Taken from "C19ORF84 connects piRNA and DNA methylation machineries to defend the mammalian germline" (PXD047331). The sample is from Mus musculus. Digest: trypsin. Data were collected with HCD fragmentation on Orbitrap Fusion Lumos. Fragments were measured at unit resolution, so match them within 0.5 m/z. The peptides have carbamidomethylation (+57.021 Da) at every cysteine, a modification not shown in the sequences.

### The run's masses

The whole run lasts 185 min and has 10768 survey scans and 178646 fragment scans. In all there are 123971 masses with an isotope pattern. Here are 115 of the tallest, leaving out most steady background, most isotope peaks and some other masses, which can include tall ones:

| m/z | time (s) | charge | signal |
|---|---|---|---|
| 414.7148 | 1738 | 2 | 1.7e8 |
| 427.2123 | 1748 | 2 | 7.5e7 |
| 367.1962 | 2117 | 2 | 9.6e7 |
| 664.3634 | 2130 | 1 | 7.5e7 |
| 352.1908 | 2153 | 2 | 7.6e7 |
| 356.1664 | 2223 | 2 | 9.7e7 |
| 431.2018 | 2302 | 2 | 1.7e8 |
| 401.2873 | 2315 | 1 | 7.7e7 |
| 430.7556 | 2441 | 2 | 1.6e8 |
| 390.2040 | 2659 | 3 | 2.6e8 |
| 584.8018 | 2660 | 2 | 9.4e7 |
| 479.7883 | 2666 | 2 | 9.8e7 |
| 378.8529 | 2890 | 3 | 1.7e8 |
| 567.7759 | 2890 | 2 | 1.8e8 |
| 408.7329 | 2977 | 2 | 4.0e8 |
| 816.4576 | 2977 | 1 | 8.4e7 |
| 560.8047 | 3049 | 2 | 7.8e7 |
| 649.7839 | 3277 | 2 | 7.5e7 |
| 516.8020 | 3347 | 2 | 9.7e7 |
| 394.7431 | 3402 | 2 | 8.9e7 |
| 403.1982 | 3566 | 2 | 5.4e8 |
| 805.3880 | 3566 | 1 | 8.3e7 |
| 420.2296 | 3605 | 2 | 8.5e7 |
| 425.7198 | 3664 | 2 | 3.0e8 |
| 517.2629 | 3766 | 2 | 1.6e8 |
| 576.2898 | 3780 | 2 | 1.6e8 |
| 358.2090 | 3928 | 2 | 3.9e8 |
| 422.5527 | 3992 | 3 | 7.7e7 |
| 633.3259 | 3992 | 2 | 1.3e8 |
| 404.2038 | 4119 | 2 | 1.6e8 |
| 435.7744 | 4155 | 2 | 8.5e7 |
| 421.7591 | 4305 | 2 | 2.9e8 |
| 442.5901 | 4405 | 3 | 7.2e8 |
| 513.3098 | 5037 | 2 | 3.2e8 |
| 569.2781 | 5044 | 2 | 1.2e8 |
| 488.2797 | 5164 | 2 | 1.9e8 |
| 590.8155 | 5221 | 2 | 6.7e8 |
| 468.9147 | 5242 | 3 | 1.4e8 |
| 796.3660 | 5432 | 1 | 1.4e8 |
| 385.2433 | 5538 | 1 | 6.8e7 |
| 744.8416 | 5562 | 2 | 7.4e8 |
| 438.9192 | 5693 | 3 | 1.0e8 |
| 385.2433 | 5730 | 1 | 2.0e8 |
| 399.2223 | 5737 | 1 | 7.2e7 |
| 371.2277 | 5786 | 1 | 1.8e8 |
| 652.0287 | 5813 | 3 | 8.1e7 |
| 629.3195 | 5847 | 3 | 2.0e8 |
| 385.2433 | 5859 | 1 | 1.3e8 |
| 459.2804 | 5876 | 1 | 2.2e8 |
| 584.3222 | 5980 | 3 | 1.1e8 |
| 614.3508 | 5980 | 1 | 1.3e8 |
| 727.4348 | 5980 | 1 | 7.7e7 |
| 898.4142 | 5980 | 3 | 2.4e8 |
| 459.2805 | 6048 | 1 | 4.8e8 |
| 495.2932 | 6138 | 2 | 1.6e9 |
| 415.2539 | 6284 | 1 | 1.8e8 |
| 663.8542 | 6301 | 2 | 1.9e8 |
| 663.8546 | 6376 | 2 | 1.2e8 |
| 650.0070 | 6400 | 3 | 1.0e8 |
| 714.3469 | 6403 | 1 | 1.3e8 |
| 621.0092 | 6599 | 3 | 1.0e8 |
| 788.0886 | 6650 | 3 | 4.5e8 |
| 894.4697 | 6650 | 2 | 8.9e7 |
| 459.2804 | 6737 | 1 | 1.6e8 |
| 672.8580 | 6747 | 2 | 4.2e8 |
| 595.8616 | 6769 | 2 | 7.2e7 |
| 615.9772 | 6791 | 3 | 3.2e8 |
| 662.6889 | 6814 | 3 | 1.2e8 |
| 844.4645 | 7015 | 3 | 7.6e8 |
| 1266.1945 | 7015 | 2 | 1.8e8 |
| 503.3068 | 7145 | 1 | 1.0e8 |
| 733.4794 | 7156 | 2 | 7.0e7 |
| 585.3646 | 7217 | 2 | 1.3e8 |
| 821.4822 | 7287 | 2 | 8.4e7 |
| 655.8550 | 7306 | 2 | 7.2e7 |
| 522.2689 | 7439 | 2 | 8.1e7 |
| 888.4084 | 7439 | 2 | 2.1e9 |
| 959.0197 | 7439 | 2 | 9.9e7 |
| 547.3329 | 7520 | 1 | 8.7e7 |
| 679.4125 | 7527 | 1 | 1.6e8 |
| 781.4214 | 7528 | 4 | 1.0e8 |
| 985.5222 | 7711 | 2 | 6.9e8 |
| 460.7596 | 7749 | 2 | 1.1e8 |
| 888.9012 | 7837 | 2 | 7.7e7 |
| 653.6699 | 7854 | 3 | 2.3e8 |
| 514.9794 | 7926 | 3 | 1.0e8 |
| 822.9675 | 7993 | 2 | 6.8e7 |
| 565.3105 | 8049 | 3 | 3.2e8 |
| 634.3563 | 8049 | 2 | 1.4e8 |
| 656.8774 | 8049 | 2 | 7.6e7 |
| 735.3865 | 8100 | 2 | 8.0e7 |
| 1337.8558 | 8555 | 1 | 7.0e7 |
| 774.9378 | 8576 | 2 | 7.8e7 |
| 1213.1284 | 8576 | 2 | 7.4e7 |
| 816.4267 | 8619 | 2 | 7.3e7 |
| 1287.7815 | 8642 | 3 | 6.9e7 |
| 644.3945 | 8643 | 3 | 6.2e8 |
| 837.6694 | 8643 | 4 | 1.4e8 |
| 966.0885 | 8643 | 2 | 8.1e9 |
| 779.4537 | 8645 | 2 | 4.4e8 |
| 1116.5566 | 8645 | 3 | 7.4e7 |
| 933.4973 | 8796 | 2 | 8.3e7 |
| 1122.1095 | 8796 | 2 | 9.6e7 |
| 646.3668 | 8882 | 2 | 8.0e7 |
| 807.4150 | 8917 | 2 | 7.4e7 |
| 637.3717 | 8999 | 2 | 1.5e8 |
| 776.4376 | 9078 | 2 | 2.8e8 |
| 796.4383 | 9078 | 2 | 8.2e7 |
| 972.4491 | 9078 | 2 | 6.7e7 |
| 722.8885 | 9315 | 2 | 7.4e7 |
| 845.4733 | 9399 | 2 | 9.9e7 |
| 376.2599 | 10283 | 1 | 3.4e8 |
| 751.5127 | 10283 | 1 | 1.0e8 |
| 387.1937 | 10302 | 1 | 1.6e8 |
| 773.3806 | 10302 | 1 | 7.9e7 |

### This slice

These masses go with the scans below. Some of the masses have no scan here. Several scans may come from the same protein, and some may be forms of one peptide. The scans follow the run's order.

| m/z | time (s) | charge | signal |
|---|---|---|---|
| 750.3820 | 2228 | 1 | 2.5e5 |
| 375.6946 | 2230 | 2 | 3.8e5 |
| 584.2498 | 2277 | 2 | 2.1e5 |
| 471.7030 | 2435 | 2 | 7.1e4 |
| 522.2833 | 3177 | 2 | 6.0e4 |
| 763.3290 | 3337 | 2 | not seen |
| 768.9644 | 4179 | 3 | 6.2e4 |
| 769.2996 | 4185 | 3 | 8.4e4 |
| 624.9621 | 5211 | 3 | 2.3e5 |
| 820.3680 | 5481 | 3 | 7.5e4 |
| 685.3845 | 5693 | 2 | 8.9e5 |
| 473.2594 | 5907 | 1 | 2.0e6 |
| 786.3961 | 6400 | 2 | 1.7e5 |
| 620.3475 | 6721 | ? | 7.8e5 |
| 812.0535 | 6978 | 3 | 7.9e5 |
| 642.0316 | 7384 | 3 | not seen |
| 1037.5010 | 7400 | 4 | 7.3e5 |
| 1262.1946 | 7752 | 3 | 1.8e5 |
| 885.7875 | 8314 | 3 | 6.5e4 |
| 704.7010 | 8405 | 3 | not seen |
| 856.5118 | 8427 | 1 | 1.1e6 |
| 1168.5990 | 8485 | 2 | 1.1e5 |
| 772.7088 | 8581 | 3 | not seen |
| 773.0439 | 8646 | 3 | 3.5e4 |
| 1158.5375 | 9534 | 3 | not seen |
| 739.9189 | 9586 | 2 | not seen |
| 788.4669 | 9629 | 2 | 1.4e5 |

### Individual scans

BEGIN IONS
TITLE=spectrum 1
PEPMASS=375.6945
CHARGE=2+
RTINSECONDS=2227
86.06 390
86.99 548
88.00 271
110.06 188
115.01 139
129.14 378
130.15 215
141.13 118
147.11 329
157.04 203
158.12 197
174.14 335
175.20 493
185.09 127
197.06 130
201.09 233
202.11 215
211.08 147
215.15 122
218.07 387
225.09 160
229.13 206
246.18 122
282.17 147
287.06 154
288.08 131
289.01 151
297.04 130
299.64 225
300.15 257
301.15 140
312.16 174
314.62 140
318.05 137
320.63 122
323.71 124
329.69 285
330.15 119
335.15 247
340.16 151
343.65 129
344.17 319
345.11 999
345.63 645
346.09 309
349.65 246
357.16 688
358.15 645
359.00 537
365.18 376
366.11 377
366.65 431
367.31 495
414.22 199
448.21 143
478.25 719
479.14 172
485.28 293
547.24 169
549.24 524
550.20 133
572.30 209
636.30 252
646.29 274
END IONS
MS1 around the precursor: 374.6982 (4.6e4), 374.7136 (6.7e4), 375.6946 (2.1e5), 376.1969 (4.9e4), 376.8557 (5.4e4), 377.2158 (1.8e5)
Fragment matches:
86.06	L/I immonium
86.99	a1
129.14	y1-H2O
147.11	y1
174.14	a2
185.09	b2-NH3
201.09	y2-NH3
202.11	b2
218.07	y2
365.18	y3
366.65	prec-H2O^2
478.25	y4
479.14	y4 13C
549.24	y5
550.20	y5 13C
636.30	y6
Rank 1: NSALM[Oxidation]AK, probability 99%
From: Pleiotropic regulator 1 (Plrg1, Q922V4)

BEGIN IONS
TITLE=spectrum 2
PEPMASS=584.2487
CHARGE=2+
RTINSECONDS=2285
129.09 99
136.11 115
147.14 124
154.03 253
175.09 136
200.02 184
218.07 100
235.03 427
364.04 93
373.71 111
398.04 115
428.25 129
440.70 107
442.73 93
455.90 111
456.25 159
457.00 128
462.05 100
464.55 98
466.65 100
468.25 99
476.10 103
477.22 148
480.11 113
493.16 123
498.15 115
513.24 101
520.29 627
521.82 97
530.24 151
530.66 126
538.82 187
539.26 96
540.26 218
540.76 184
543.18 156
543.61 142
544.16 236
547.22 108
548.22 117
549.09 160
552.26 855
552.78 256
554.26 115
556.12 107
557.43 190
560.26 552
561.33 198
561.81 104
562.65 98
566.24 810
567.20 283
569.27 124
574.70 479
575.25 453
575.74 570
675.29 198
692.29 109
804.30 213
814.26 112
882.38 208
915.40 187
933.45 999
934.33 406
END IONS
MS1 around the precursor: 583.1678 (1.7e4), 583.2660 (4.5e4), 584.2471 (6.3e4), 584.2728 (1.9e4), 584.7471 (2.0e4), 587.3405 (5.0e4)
Fragment matches:
129.09	y1-H2O
147.14	y1
235.03	b2
364.04	b3
493.16	b4
540.76	y9^2
560.26	y5
561.33	y5 13C
575.25	prec-H2O^2
675.29	y6
804.30	y7
915.40	y8-H2O
933.45	y8
Rank 1: SM[Oxidation]EEDPQTSK, probability 85%
From: DNA-dependent protein kinase catalytic subunit (Prkdc, P97313)

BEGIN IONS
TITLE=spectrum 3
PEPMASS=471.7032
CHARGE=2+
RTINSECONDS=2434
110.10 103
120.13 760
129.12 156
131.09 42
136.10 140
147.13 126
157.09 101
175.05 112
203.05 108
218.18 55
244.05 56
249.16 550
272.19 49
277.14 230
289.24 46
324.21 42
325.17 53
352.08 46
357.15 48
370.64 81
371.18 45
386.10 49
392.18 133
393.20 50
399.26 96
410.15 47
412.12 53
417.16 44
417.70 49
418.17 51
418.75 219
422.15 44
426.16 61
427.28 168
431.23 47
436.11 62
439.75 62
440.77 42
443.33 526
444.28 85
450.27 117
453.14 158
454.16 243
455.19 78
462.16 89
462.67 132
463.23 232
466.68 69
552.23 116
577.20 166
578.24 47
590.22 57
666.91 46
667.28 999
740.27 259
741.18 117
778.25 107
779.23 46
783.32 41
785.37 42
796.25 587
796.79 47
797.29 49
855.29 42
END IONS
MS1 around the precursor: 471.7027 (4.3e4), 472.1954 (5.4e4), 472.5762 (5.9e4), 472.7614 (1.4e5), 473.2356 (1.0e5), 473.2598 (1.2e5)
Fragment matches:
129.12	y1-H2O
136.10	Y immonium
147.13	y1
175.05	a2
203.05	b2
218.18	y2
272.19	y3-NH3
370.64	y6^2
417.16	y4
462.67	prec-H2O^2
577.20	y5
578.24	y5 13C
740.27	y6
741.18	y6 13C
778.25	b7-H2O
796.25	b7
855.29	y7
Rank 1: SDYCQAAK, probability 99%
From: DNA-dependent protein kinase catalytic subunit (Prkdc, P97313)

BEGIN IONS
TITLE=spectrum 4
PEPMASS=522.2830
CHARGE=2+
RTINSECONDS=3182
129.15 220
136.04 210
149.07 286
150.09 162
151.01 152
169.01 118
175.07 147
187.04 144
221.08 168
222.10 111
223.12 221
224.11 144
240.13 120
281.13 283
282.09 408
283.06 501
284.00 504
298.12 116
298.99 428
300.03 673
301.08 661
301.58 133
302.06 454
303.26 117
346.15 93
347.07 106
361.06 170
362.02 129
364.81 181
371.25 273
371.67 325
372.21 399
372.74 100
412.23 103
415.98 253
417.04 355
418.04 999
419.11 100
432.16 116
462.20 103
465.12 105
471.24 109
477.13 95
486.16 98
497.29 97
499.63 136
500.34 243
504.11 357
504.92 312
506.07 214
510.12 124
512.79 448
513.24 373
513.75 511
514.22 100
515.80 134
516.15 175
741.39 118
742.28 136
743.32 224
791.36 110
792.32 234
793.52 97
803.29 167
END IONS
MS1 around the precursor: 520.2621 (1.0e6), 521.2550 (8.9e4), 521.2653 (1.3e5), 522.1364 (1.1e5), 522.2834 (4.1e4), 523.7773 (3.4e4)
Fragment matches: -
Rank 1: no reliable match

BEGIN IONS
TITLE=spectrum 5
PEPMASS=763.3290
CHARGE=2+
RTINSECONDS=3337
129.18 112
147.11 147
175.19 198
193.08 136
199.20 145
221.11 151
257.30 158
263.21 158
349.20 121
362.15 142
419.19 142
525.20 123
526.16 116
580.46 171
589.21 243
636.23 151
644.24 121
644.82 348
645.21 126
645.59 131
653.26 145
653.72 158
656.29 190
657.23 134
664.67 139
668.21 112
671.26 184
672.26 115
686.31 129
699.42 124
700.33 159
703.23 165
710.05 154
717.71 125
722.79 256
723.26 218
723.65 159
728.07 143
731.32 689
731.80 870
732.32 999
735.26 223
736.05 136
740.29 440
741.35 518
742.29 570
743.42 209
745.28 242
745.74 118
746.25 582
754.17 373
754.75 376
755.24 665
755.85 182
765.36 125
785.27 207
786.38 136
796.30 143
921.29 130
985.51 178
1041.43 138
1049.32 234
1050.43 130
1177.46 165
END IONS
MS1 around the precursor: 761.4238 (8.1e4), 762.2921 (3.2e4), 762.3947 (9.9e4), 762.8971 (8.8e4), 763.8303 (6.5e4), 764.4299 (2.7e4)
Fragment matches:
175.19	y1
193.08	a2
221.11	b2
349.20	b3
525.20	y8^2
589.21	y9^2
653.26	y10^2
703.23	b6-NH3
735.26	y5
754.75	prec-H2O^2
755.24	prec-NH3^2
921.29	y7
1049.32	y8
1050.43	y8 13C
1177.46	y9
Rank 1: GYQQQDAHEFM[Oxidation]R, probability 99%
From: Ubiquitin carboxyl-terminal hydrolase 3 (Usp3, Q91W36)

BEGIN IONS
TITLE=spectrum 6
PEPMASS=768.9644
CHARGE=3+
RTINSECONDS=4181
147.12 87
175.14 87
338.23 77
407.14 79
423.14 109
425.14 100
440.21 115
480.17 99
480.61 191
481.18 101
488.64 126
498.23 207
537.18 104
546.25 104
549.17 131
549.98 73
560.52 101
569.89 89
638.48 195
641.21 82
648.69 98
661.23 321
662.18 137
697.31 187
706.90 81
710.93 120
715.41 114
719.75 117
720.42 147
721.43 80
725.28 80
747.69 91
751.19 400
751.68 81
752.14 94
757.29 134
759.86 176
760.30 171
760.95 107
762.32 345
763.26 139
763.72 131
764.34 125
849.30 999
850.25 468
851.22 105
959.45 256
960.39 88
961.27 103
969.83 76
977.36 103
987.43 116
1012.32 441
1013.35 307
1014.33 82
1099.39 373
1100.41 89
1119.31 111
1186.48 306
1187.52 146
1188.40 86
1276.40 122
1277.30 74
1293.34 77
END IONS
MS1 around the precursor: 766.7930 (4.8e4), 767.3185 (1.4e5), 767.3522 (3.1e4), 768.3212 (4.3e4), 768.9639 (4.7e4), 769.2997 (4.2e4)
Fragment matches:
175.14	y1
338.23	y2
423.14	b7^2
425.14	y6^2
480.17	y3-H2O or b8^2
481.18	y3-NH3
498.23	y3
537.18	b5
560.52	b9^2
661.23	y4
662.18	y4 13C
697.31	b6
719.75	b12-H2O^2
762.32	y5
763.26	y5 13C
849.30	y6
850.25	y6 13C
959.45	b8
960.39	b8 13C
1012.32	y7
1013.35	y7 13C
1099.39	y8
1100.41	y8 13C
1119.31	b9
1186.48	y9
1187.52	y9 13C
1276.40	b11-NH3
1277.30	b11-NH3 13C
1293.34	b11
Rank 1: AQHTVCM[Oxidation]DCSSYSTYCYR, probability 99%
From: Ubiquitin carboxyl-terminal hydrolase 3 (Usp3, Q91W36)

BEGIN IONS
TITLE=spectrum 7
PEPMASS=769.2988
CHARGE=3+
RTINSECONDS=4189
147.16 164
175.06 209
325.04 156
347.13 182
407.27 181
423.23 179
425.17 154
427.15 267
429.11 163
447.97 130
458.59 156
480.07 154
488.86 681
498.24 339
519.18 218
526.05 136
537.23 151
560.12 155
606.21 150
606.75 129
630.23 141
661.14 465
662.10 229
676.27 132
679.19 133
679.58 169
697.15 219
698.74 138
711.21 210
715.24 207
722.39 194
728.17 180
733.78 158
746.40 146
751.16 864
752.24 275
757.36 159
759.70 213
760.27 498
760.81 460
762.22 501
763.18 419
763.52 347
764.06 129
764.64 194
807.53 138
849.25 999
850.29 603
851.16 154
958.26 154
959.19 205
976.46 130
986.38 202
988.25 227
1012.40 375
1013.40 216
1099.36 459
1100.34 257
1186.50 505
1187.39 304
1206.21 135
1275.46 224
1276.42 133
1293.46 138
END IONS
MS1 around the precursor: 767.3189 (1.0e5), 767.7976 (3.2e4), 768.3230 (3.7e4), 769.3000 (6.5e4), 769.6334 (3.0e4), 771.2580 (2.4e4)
Fragment matches:
175.06	y1
425.17	y6^2
480.07	y3-H2O or b8^2
498.24	y3
519.18	b5-H2O
537.23	b5
560.12	b9^2
661.14	y4
662.10	y4 13C
679.19	b6-H2O
697.15	b6
762.22	y5
849.25	y6
850.29	y6 13C
959.19	b8
1012.40	y7
1013.40	y7 13C
1099.36	y8
1100.34	y8 13C
1186.50	y9
1187.39	y9 13C
1206.21	b10
1293.46	b11
Rank 1: AQHTVCM[Oxidation]DCSSYSTYCYR selected as M+1, probability 99%
From: Ubiquitin carboxyl-terminal hydrolase 3 (Usp3, Q91W36)

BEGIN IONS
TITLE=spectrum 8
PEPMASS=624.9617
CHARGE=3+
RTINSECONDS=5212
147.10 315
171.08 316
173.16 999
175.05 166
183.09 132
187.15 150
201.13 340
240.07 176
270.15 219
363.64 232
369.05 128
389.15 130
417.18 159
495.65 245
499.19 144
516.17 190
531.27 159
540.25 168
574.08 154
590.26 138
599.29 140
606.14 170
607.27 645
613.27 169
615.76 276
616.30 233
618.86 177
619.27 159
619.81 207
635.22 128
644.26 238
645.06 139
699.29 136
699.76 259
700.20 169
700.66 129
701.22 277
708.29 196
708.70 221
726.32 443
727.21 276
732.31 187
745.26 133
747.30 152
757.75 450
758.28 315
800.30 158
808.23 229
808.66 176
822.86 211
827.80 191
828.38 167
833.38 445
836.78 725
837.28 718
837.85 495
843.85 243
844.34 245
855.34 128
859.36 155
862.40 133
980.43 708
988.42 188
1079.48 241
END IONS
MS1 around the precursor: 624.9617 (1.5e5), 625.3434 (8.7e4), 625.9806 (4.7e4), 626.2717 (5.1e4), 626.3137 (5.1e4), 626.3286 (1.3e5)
Fragment matches:
173.16	a2
175.05	y1
183.09	b2-H2O
201.13	b2
240.07	b3-H2O
270.15	y2-H2O
540.25	y4
619.27	prec-H2O^3
644.26	y10^2
708.70	y11^2
757.75	y12^2
808.23	y13^2
836.78	y14^2
Rank 1: SLGTVQQCCDAIDHLR, probability 90%
From: DNA-dependent protein kinase catalytic subunit (Prkdc, P97313)

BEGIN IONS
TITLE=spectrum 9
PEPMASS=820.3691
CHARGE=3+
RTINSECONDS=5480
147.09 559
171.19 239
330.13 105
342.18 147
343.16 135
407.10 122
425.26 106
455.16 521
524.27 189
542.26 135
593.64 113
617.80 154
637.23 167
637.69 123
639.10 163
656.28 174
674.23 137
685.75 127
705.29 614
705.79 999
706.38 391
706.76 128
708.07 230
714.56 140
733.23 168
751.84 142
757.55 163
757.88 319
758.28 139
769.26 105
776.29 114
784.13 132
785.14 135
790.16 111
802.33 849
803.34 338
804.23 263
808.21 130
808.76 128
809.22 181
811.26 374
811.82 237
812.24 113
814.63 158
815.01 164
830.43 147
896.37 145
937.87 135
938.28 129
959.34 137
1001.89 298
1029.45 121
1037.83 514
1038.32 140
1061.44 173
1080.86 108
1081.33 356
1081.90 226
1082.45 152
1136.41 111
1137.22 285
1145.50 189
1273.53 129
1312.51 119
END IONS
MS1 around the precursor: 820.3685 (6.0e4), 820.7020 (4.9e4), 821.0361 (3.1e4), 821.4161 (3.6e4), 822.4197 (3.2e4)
Fragment matches:
171.19	b2
593.64	b11^2 or y10^2
637.23	y11^2 or b12^2
757.88	y13^2
808.76	y14^2
814.63	prec-H2O^3
937.87	y16^2
1001.89	y17^2
1037.83	y18^2
1081.33	y19^2
1273.53	y11 or b12
Rank 1: AVQSAEEETQLSCWGHEAAAER, probability 90%
From: DNA-dependent protein kinase catalytic subunit (Prkdc, P97313)

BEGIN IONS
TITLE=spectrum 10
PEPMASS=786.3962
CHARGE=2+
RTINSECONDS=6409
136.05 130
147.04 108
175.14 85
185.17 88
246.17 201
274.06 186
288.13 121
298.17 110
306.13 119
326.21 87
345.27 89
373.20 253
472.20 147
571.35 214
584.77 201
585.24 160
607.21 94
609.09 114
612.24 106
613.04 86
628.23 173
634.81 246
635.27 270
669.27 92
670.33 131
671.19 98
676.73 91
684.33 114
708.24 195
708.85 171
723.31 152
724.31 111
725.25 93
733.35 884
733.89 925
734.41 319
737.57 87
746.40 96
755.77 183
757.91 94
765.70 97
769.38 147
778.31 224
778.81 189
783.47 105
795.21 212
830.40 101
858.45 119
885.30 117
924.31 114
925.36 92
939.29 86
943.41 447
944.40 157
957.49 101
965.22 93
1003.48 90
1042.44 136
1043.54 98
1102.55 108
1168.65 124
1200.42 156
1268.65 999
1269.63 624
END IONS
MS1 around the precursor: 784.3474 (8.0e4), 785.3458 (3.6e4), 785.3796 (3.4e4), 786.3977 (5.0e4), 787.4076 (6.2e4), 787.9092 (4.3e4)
Fragment matches:
175.14	y1
246.17	a2
274.06	b2
345.27	y3 or a3
373.20	b3
669.27	y6 or b6-H2O
670.33	b6-NH3
885.30	b8-H2O or y8
Rank 1: CLVDQATDPNILGR, probability 90%
From: DNA-dependent protein kinase catalytic subunit (Prkdc, P97313)

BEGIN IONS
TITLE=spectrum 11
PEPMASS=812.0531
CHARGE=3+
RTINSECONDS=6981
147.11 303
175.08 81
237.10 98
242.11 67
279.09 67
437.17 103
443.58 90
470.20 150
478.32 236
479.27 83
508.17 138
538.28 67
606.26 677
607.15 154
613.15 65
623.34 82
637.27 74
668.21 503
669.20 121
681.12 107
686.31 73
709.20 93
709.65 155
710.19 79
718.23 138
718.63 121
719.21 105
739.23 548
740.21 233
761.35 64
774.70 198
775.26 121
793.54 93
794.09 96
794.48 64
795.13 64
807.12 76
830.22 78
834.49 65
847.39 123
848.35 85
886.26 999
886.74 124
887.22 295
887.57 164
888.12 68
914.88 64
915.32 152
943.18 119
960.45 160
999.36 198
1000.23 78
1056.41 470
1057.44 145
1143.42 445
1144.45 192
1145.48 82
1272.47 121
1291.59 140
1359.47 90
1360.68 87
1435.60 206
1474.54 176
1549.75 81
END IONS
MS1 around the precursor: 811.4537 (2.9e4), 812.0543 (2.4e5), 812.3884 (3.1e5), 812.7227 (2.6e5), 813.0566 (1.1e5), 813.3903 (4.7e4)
Fragment matches:
175.08	y1
237.10	b2
437.17	y3
443.58	y7^2
478.32	b5
479.27	b5 13C
508.17	y4
538.28	b11^2
606.26	b6
607.15	b6 13C
668.21	y5
669.20	y5 13C
686.31	b7-NH3
709.20	b15-H2O^2
718.23	b15^2
739.23	y6
740.21	y6 13C
774.70	b16^2
794.09	y14^2
830.22	b9-NH3
847.39	b9
886.26	y7
915.32	y17^2
960.45	b10
999.36	y8
1000.23	y8 13C
1056.41	y9
1057.44	y9 13C
1143.42	y10
1144.45	y10 13C
1272.47	y11
1291.59	b13
1359.47	y12
1435.60	b15
1474.54	y13
Rank 1: VHAAVQPGSLDSESGIFACAFDR, probability 99%
From: Pleiotropic regulator 1 (Plrg1, Q922V4)

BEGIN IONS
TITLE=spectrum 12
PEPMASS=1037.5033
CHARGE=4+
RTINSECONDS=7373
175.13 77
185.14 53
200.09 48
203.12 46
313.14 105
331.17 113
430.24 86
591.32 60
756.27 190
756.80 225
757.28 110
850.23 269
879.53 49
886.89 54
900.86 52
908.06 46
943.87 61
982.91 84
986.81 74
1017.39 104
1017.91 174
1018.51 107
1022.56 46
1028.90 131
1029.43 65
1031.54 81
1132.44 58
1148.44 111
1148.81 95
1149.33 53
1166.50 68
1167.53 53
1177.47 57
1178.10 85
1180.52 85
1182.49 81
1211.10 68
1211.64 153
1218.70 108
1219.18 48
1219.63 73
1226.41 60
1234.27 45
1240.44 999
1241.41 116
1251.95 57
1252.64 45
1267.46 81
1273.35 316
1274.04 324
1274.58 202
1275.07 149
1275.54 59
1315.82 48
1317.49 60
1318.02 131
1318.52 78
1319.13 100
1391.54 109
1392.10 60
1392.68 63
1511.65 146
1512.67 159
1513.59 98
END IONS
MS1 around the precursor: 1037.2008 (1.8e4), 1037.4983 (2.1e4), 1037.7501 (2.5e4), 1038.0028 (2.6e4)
Fragment matches:
185.14	b2-H2O
203.12	b2
313.14	b3-H2O
331.17	b3
430.24	b4
756.27	y14^2
1017.39	y18^2
1148.44	b12-H2O or y32^3
1166.50	b12
1167.53	b12 13C
1180.52	y11
1182.49	y21^2
1211.10	y34^3
1267.46	y12 or b13
1274.04	y23^2
1315.82	y37^3
1318.02	y24^2
1318.52	b25^2
1391.54	y25^2
1511.65	y14
1512.67	y14 13C
Rank 1: TTQVSTSPAHGVTVM[Oxidation]SPSTDIFDM[Oxidation]IPFSPISHQSPTSAR, probability 90%
From: PTB domain-containing engulfment adapter protein 1 (Gulp1, Q8K2A1)

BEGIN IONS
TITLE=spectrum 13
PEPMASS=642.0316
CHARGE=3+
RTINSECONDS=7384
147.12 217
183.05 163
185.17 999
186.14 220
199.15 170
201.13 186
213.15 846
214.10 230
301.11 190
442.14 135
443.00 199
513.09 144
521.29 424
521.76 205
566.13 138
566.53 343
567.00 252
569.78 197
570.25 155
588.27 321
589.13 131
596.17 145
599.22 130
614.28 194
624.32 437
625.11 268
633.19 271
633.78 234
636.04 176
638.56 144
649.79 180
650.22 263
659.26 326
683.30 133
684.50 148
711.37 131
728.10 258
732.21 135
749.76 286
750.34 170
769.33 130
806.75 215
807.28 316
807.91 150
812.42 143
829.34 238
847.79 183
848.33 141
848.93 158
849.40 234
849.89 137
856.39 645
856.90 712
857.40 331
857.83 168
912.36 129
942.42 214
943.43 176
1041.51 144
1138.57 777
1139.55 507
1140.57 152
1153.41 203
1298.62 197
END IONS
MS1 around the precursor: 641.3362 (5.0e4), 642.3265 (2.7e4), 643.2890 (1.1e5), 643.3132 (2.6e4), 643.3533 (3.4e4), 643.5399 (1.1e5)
Fragment matches:
147.12	y1
185.17	a2
213.15	b2
442.14	b8^2
513.09	b5
521.29	y9^2
569.78	y10^2
636.04	prec-H2O^3
649.79	y11^2
749.76	y13^2
769.33	b7-NH3
807.28	y14^2
812.42	y7-NH3
829.34	y7
856.90	y15^2
942.42	y8
1041.51	y9
1138.57	y10
1139.55	y10 13C
1298.62	y11
Rank 1: LVVNSLCPVIFGHELVK, probability 99%
From: DNA helicase MCM8 (Mcm8, Q9CWV1)

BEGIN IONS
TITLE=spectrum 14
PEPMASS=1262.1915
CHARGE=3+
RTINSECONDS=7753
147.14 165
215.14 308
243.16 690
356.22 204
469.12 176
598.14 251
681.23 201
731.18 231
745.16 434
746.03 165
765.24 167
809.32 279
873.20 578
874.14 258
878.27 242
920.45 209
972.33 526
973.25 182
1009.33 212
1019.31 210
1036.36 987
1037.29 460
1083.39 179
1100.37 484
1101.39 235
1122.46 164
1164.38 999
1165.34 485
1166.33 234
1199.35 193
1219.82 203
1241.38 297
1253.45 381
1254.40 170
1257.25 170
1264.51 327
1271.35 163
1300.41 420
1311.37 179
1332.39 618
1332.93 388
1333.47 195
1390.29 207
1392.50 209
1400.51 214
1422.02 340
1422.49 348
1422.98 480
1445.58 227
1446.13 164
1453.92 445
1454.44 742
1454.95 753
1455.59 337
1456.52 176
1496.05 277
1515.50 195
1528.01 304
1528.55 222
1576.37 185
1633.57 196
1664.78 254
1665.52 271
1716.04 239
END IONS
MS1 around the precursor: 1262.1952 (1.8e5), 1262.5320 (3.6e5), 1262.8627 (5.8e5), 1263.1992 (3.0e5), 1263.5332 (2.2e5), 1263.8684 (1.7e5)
Fragment matches:
215.14	a2
243.16	b2
356.22	b3
469.12	y3
598.14	y4
731.18	b6
745.16	y5
746.03	y5 13C
873.20	y6
874.14	y6 13C
878.27	b7
1019.31	y7-NH3
1036.36	y7
1037.29	y7 13C
1100.37	y17^2
1122.46	b9
1164.38	y8
1165.34	y8 13C
1219.82	y19^2 or b10
1311.37	b22^2
1332.39	y21^2
1392.50	y10
1454.44	y23^2
1528.01	y24^2
1664.78	y26^2
Rank 1: LEITNCFPFPQHTEDDADFDEVQYQM[Oxidation]EM[Dioxidation]MR, probability 45%; alternatively LEITNCFPFPQHTEDDADFDEVQYQM[Oxidation]EMM[Dioxidation]R, probability 40%
Too few site-determining ions to place the modification firmly.
From: Eukaryotic translation initiation factor 3 subunit H (Eif3h, Q91WK2)

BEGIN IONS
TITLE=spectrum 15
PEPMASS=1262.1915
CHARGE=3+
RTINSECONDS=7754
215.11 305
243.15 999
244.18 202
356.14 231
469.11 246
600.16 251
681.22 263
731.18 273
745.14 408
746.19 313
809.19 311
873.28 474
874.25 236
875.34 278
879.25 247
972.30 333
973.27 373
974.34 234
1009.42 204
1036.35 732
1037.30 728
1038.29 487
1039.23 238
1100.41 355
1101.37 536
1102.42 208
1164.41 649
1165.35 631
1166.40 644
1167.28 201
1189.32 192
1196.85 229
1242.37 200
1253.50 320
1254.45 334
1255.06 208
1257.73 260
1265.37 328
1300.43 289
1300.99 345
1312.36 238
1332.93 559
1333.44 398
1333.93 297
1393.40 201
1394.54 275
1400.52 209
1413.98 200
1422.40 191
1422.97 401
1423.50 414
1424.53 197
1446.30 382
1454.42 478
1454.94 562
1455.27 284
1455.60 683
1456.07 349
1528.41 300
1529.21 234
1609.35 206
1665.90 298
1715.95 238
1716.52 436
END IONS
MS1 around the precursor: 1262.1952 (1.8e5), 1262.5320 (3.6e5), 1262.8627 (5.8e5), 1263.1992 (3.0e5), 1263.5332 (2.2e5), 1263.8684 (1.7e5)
Fragment matches:
215.11	a2
243.15	b2
356.14	b3
469.11	y3
731.18	b6
745.14	y5
873.28	y6
874.25	y6 13C
973.27	b16^2
1036.35	y7
1100.41	y17^2
1164.41	y8
1196.85	b20^2
1454.42	y23^2
Rank 1: LEITNCFPFPQHTEDDADFDEVQYQM[Oxidation]EM[Dioxidation]MR, probability 20%; alternatively LEITNCFPFPQHTEDDADFDEVQYQM[Oxidation]EMM[Dioxidation]R, probability 15%
Too few site-determining ions to place the modification firmly.
From: Eukaryotic translation initiation factor 3 subunit H (Eif3h, Q91WK2), if the peptide is right

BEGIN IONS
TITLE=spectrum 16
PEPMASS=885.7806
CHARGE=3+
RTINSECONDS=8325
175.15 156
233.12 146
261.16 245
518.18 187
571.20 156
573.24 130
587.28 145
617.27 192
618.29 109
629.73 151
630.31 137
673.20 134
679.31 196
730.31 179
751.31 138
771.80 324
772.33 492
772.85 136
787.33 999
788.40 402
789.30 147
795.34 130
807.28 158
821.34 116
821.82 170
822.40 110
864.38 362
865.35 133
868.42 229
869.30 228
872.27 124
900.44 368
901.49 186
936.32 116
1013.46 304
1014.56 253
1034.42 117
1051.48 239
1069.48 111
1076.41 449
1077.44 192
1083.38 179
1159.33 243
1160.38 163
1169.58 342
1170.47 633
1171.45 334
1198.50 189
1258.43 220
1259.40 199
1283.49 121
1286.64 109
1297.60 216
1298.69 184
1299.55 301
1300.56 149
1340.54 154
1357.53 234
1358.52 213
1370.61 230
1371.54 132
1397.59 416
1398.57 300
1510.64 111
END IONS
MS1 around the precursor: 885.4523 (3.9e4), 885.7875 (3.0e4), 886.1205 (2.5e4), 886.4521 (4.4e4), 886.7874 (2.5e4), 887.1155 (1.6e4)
Fragment matches:
175.15	y1
518.18	y4
617.27	y5
629.73	b11^2
679.31	b12^2
730.31	y6
772.33	b14^2
787.33	y7
788.40	y7 13C
821.82	b15^2
864.38	y16^2
872.27	b7
900.44	y8
901.49	y8 13C
1013.46	y9
1069.48	b20^2
1159.33	b10
1160.38	b10 13C
1169.58	y11
1258.43	b11
1259.40	b11 13C
1357.53	b12
1358.52	b12 13C
1397.59	y13
1398.57	y13 13C
Rank 1: HYQEEGQGTEVVQ[Deamidated]GVLLGLVVEDR, probability 75%
From: Eukaryotic translation initiation factor 3 subunit H (Eif3h, Q91WK2), if the peptide is right

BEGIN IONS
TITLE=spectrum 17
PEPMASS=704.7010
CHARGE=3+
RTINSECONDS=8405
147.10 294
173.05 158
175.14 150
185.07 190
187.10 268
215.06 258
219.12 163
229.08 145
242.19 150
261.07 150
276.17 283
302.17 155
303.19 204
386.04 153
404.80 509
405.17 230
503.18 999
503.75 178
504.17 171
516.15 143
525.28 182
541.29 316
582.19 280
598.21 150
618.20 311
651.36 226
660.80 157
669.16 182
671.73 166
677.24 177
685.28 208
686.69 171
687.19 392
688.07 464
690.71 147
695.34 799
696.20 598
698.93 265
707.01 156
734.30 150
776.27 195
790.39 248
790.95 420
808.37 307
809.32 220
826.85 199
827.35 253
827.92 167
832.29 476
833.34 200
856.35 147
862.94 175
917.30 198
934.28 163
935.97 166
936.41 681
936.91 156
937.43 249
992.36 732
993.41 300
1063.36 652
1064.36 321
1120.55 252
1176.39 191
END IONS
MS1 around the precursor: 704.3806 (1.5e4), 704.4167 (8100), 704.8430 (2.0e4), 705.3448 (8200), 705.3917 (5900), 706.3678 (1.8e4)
Fragment matches:
175.14	y1
242.19	b4^2
276.17	y2
386.04	b3
404.80	b7^2
503.18	y4
525.28	b9^2
582.19	b5
618.20	y5
677.24	b6-H2O
695.34	b6
790.39	b7-H2O
808.37	b7
832.29	y7
833.34	y7 13C
936.41	b8
992.36	y8
993.41	y8 13C
1063.36	y9
1064.36	y9 13C
1120.55	b10
1176.39	y10
Rank 1: HTFPVLLQLACDVDQVTR, probability 99%
From: DNA-dependent protein kinase catalytic subunit (Prkdc, P97313)

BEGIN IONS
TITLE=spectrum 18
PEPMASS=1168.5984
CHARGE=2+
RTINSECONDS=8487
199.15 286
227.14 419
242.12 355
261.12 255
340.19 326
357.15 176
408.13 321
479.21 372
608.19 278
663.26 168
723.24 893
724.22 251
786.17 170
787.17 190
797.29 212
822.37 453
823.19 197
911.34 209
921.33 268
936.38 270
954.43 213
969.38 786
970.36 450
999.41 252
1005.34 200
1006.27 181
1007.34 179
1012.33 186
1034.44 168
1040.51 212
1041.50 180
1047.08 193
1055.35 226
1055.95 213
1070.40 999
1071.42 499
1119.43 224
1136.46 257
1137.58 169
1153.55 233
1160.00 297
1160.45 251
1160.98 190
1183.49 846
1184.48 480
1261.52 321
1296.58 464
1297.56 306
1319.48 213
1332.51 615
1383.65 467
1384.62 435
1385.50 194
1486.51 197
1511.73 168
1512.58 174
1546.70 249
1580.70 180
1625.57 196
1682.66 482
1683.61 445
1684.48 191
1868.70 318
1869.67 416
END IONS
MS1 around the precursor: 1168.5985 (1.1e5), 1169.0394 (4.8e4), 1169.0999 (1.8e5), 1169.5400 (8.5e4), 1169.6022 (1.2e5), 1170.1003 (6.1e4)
Fragment matches:
199.15	a2
227.14	b2
261.12	y2
340.19	b3
408.13	y3
479.21	y4
608.19	y5
723.24	y6
724.22	y6 13C
822.37	y7
823.19	y7 13C
936.38	b9-NH3
969.38	y8
970.36	y8 13C
999.41	y18^2
1040.51	b10
1055.35	y19^2
1070.40	y9
1071.42	y9 13C
1136.46	b11-NH3
1137.58	b11-NH3 13C
1153.55	b11
1183.49	y10
1184.48	y10 13C
1296.58	y11
1297.56	y11 13C
1383.65	y12
1384.62	y12 13C
1511.73	y13
1512.58	y13 13C
1682.66	y15
1683.61	y15 13C
1868.70	y17
1869.67	y17 13C
Rank 1: LLLQGEGNQSLLTFVDEAM[Oxidation]NK, probability 99%
From: DNA-dependent protein kinase catalytic subunit (Prkdc, P97313)

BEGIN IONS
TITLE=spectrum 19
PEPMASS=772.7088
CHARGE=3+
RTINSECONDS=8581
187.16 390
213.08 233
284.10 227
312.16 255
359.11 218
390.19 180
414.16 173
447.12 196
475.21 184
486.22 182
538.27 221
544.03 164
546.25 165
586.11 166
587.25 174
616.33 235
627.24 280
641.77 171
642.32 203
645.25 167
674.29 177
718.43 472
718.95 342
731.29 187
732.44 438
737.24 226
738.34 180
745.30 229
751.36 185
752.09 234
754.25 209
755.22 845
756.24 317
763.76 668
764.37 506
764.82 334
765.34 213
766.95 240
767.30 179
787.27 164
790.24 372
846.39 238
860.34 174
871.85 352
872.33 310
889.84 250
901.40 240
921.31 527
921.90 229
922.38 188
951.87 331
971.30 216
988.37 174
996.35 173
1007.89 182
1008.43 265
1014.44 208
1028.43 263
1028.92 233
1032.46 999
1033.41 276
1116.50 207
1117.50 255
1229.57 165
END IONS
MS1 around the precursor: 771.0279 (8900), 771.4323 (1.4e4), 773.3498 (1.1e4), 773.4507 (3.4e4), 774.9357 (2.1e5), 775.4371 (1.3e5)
Fragment matches:
390.19	y3
475.21	b4
486.22	y4-NH3
546.25	a5
586.11	b10^2
616.33	y5
641.77	y10^2
718.43	y18^3
731.29	y6
763.76	y12^2
766.95	prec-H2O^3
790.24	b7
846.39	y7
871.85	y14^2
921.31	y15^2
971.30	y16^2
1014.44	b17^2 or y8-H2O
1028.43	y17^2
1032.46	y8
1033.41	y8 13C
Rank 1: YPDVVTDPM[Oxidation]HIWDDIITNR, probability 90%
From: DNA-dependent protein kinase catalytic subunit (Prkdc, P97313)

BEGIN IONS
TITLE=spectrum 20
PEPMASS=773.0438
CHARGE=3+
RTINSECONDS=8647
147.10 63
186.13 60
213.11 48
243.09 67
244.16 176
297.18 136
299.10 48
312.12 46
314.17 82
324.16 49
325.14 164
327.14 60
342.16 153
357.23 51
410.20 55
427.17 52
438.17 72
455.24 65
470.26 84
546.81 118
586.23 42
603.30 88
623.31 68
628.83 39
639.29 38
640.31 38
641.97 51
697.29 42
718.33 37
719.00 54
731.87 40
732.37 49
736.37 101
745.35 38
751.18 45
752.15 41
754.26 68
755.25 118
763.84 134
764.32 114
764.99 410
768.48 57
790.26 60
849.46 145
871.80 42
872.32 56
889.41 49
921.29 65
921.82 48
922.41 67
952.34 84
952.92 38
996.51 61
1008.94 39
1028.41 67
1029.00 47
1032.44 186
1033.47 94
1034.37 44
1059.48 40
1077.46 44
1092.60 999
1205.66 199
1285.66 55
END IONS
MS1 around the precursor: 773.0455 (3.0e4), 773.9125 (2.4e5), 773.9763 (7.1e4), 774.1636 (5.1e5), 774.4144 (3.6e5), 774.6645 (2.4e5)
Fragment matches:
243.09	b2-H2O
586.23	b10^2
755.25	y12-H2O^2 or y12-NH3^2
763.84	y12^2
790.26	b7
1028.41	y17^2
1032.44	y8
1033.47	y8 13C
Rank 1: YPDVVTDPM[Oxidation]HIWDDIITNR selected as M+1, probability 35%
From: DNA-dependent protein kinase catalytic subunit (Prkdc, P97313), if the peptide is right

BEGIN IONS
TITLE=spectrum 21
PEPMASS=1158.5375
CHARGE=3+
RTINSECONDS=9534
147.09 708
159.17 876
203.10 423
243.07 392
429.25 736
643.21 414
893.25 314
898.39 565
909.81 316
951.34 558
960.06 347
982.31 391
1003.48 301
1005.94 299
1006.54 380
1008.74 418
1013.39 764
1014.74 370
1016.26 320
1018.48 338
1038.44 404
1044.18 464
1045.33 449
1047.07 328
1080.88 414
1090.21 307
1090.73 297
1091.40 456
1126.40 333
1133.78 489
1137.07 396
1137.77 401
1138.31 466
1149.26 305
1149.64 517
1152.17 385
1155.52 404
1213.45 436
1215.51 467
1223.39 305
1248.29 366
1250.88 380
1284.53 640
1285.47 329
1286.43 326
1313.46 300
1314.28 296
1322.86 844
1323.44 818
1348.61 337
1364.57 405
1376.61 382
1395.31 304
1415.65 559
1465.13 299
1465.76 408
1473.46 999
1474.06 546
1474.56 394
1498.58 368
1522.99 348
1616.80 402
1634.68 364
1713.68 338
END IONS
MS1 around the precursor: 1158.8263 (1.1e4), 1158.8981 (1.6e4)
Fragment matches:
147.09	y1
159.17	W immonium
243.07	b2
429.25	b3
643.21	b5
898.39	y7
1013.39	y8
1038.44	b17^2
1126.40	y9
1152.17	prec-H2O^3
1213.45	y10
1223.39	y20^2
1284.53	y11
1285.47	y11 13C
1322.86	y22^2
1415.65	y24^2
1465.13	y25-NH3^2
1473.46	y25^2
1522.99	y26^2
Rank 1: LEWVDGEPTEAEKEFWELASLDCYNNLSK selected as M+1, probability 90%
From: DNA-dependent protein kinase catalytic subunit (Prkdc, P97313)

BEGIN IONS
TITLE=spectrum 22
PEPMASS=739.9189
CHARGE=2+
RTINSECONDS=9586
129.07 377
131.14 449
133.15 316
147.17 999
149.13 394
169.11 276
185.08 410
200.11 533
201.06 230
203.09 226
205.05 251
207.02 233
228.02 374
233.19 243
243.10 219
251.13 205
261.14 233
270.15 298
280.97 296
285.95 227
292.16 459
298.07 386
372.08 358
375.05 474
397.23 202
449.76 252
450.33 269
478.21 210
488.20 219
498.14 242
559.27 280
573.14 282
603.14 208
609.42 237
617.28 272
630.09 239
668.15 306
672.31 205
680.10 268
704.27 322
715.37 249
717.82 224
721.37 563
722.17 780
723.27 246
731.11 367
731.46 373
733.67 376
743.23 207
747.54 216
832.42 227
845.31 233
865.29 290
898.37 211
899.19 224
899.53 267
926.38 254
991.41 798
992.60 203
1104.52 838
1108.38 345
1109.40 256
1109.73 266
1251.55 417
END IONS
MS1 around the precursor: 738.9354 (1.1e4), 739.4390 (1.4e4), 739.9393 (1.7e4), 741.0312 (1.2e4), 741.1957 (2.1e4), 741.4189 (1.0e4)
Fragment matches:
129.07	y1-H2O
147.17	y1
200.11	a2
228.02	b2
243.10	y2-NH3
375.05	b3 or y3
488.20	y4 or b4
617.28	b5-H2O
715.37	y6
731.11	prec-H2O^2
991.41	y8
992.60	y8 13C
1104.52	y9
1251.55	y10
Rank 1: NLFIFENLIDLK, probability 99%
From: DNA-dependent protein kinase catalytic subunit (Prkdc, P97313)

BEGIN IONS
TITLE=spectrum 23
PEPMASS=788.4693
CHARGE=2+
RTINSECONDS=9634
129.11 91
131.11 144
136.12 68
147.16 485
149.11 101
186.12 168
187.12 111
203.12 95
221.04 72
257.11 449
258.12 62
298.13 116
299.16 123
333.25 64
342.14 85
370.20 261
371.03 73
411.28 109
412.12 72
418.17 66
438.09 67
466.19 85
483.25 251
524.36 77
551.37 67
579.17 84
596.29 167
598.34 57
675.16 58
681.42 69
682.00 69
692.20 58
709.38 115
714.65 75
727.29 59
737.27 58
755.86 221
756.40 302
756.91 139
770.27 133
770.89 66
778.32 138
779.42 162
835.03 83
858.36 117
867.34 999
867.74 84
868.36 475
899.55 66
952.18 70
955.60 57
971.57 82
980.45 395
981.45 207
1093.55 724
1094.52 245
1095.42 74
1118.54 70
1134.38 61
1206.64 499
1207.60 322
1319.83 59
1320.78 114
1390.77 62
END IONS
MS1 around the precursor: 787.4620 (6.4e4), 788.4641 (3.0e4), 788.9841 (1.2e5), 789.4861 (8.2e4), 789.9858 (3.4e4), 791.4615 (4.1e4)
Fragment matches:
186.12	b2
257.11	b3
342.14	a4
370.20	b4
371.03	b4 13C
466.19	b5-NH3
483.25	b5
579.17	b6-NH3
596.29	b6
681.42	a7
709.38	b7
770.27	y6
779.42	prec-H2O^2
867.34	y7
980.45	y8
981.45	y8 13C
1093.55	y9
1094.52	y9 13C
1206.64	y10
1207.60	y10 13C
1319.83	y11
1390.77	y12
Rank 1: GQAIILLPFFTSLR, probability 99%
From: DNA-dependent protein kinase catalytic subunit (Prkdc, P97313)

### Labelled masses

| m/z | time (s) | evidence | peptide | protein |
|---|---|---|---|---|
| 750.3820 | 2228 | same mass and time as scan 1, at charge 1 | NSALM[Oxidation]AK | Plrg1 |
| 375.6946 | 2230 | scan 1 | NSALM[Oxidation]AK | Plrg1 |
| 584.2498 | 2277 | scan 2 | SM[Oxidation]EEDPQTSK | Prkdc |
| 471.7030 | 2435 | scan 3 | SDYCQAAK | Prkdc |
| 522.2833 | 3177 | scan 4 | unlabelled | - |
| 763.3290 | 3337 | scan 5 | GYQQQDAHEFM[Oxidation]R | Usp3 |
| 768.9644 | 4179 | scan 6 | AQHTVCM[Oxidation]DCSSYSTYCYR | Usp3 |
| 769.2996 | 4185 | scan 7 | AQHTVCM[Oxidation]DCSSYSTYCYR selected as M+1 | Usp3 |
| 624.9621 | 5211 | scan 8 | SLGTVQQCCDAIDHLR | Prkdc |
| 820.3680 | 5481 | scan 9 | AVQSAEEETQLSCWGHEAAAER | Prkdc |
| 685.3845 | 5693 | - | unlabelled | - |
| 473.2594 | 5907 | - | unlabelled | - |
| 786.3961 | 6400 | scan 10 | CLVDQATDPNILGR | Prkdc |
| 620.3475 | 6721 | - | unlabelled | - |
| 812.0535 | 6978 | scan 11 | VHAAVQPGSLDSESGIFACAFDR | Plrg1 |
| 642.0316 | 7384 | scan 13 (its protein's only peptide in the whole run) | LVVNSLCPVIFGHELVK | Mcm8 (rests on one peptide) |
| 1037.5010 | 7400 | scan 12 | TTQVSTSPAHGVTVM[Oxidation]SPSTDIFDM[Oxidation]IPFSPISHQSPTSAR | Gulp1 |
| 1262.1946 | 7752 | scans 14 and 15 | LEITNCFPFPQHTEDDADFDEVQYQM[Oxidation]EM[Dioxidation]MR (site uncertain) | Eif3h |
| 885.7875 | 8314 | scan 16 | HYQEEGQGTEVVQ[Deamidated]GVLLGLVVEDR (uncertain) | Eif3h, if the peptide is right |
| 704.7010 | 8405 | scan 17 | HTFPVLLQLACDVDQVTR | Prkdc |
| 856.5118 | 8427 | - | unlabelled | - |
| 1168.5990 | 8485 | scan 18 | LLLQGEGNQSLLTFVDEAM[Oxidation]NK | Prkdc |
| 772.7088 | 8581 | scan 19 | YPDVVTDPM[Oxidation]HIWDDIITNR | Prkdc |
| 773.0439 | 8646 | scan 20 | YPDVVTDPM[Oxidation]HIWDDIITNR selected as M+1 (only a guess) | Prkdc, if the peptide is right |
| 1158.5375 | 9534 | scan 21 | LEWVDGEPTEAEKEFWELASLDCYNNLSK selected as M+1 | Prkdc |
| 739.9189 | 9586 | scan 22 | NLFIFENLIDLK | Prkdc |
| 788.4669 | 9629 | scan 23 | GQAIILLPFFTSLR | Prkdc |

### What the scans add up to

- Scans 1 and 11: 2 peptides of Pleiotropic regulator 1 (Plrg1, Q922V4). These scans cover residues 173-179 and 449-471 of its 513 residues.
- Scans 2, 3, 8, 9, 10, 17, 18, 19, 21, 22 and 23: 11 peptides of DNA-dependent protein kinase catalytic subunit (Prkdc, P97313). These scans cover residues 237-246, 961-978, 1117-1132, 1687-1700, 1971-1982, 2964-2971, 2980-3008, 3052-3072, 3169-3187, 3388-3409 and 4106-4119 of its 4128 residues. Scan 20 may belong here too.
- Scans 5, 6 and 7: 2 peptides of Ubiquitin carboxyl-terminal hydrolase 3 (Usp3, Q91W36). These scans cover residues 80-97 and 255-266 of its 520 residues.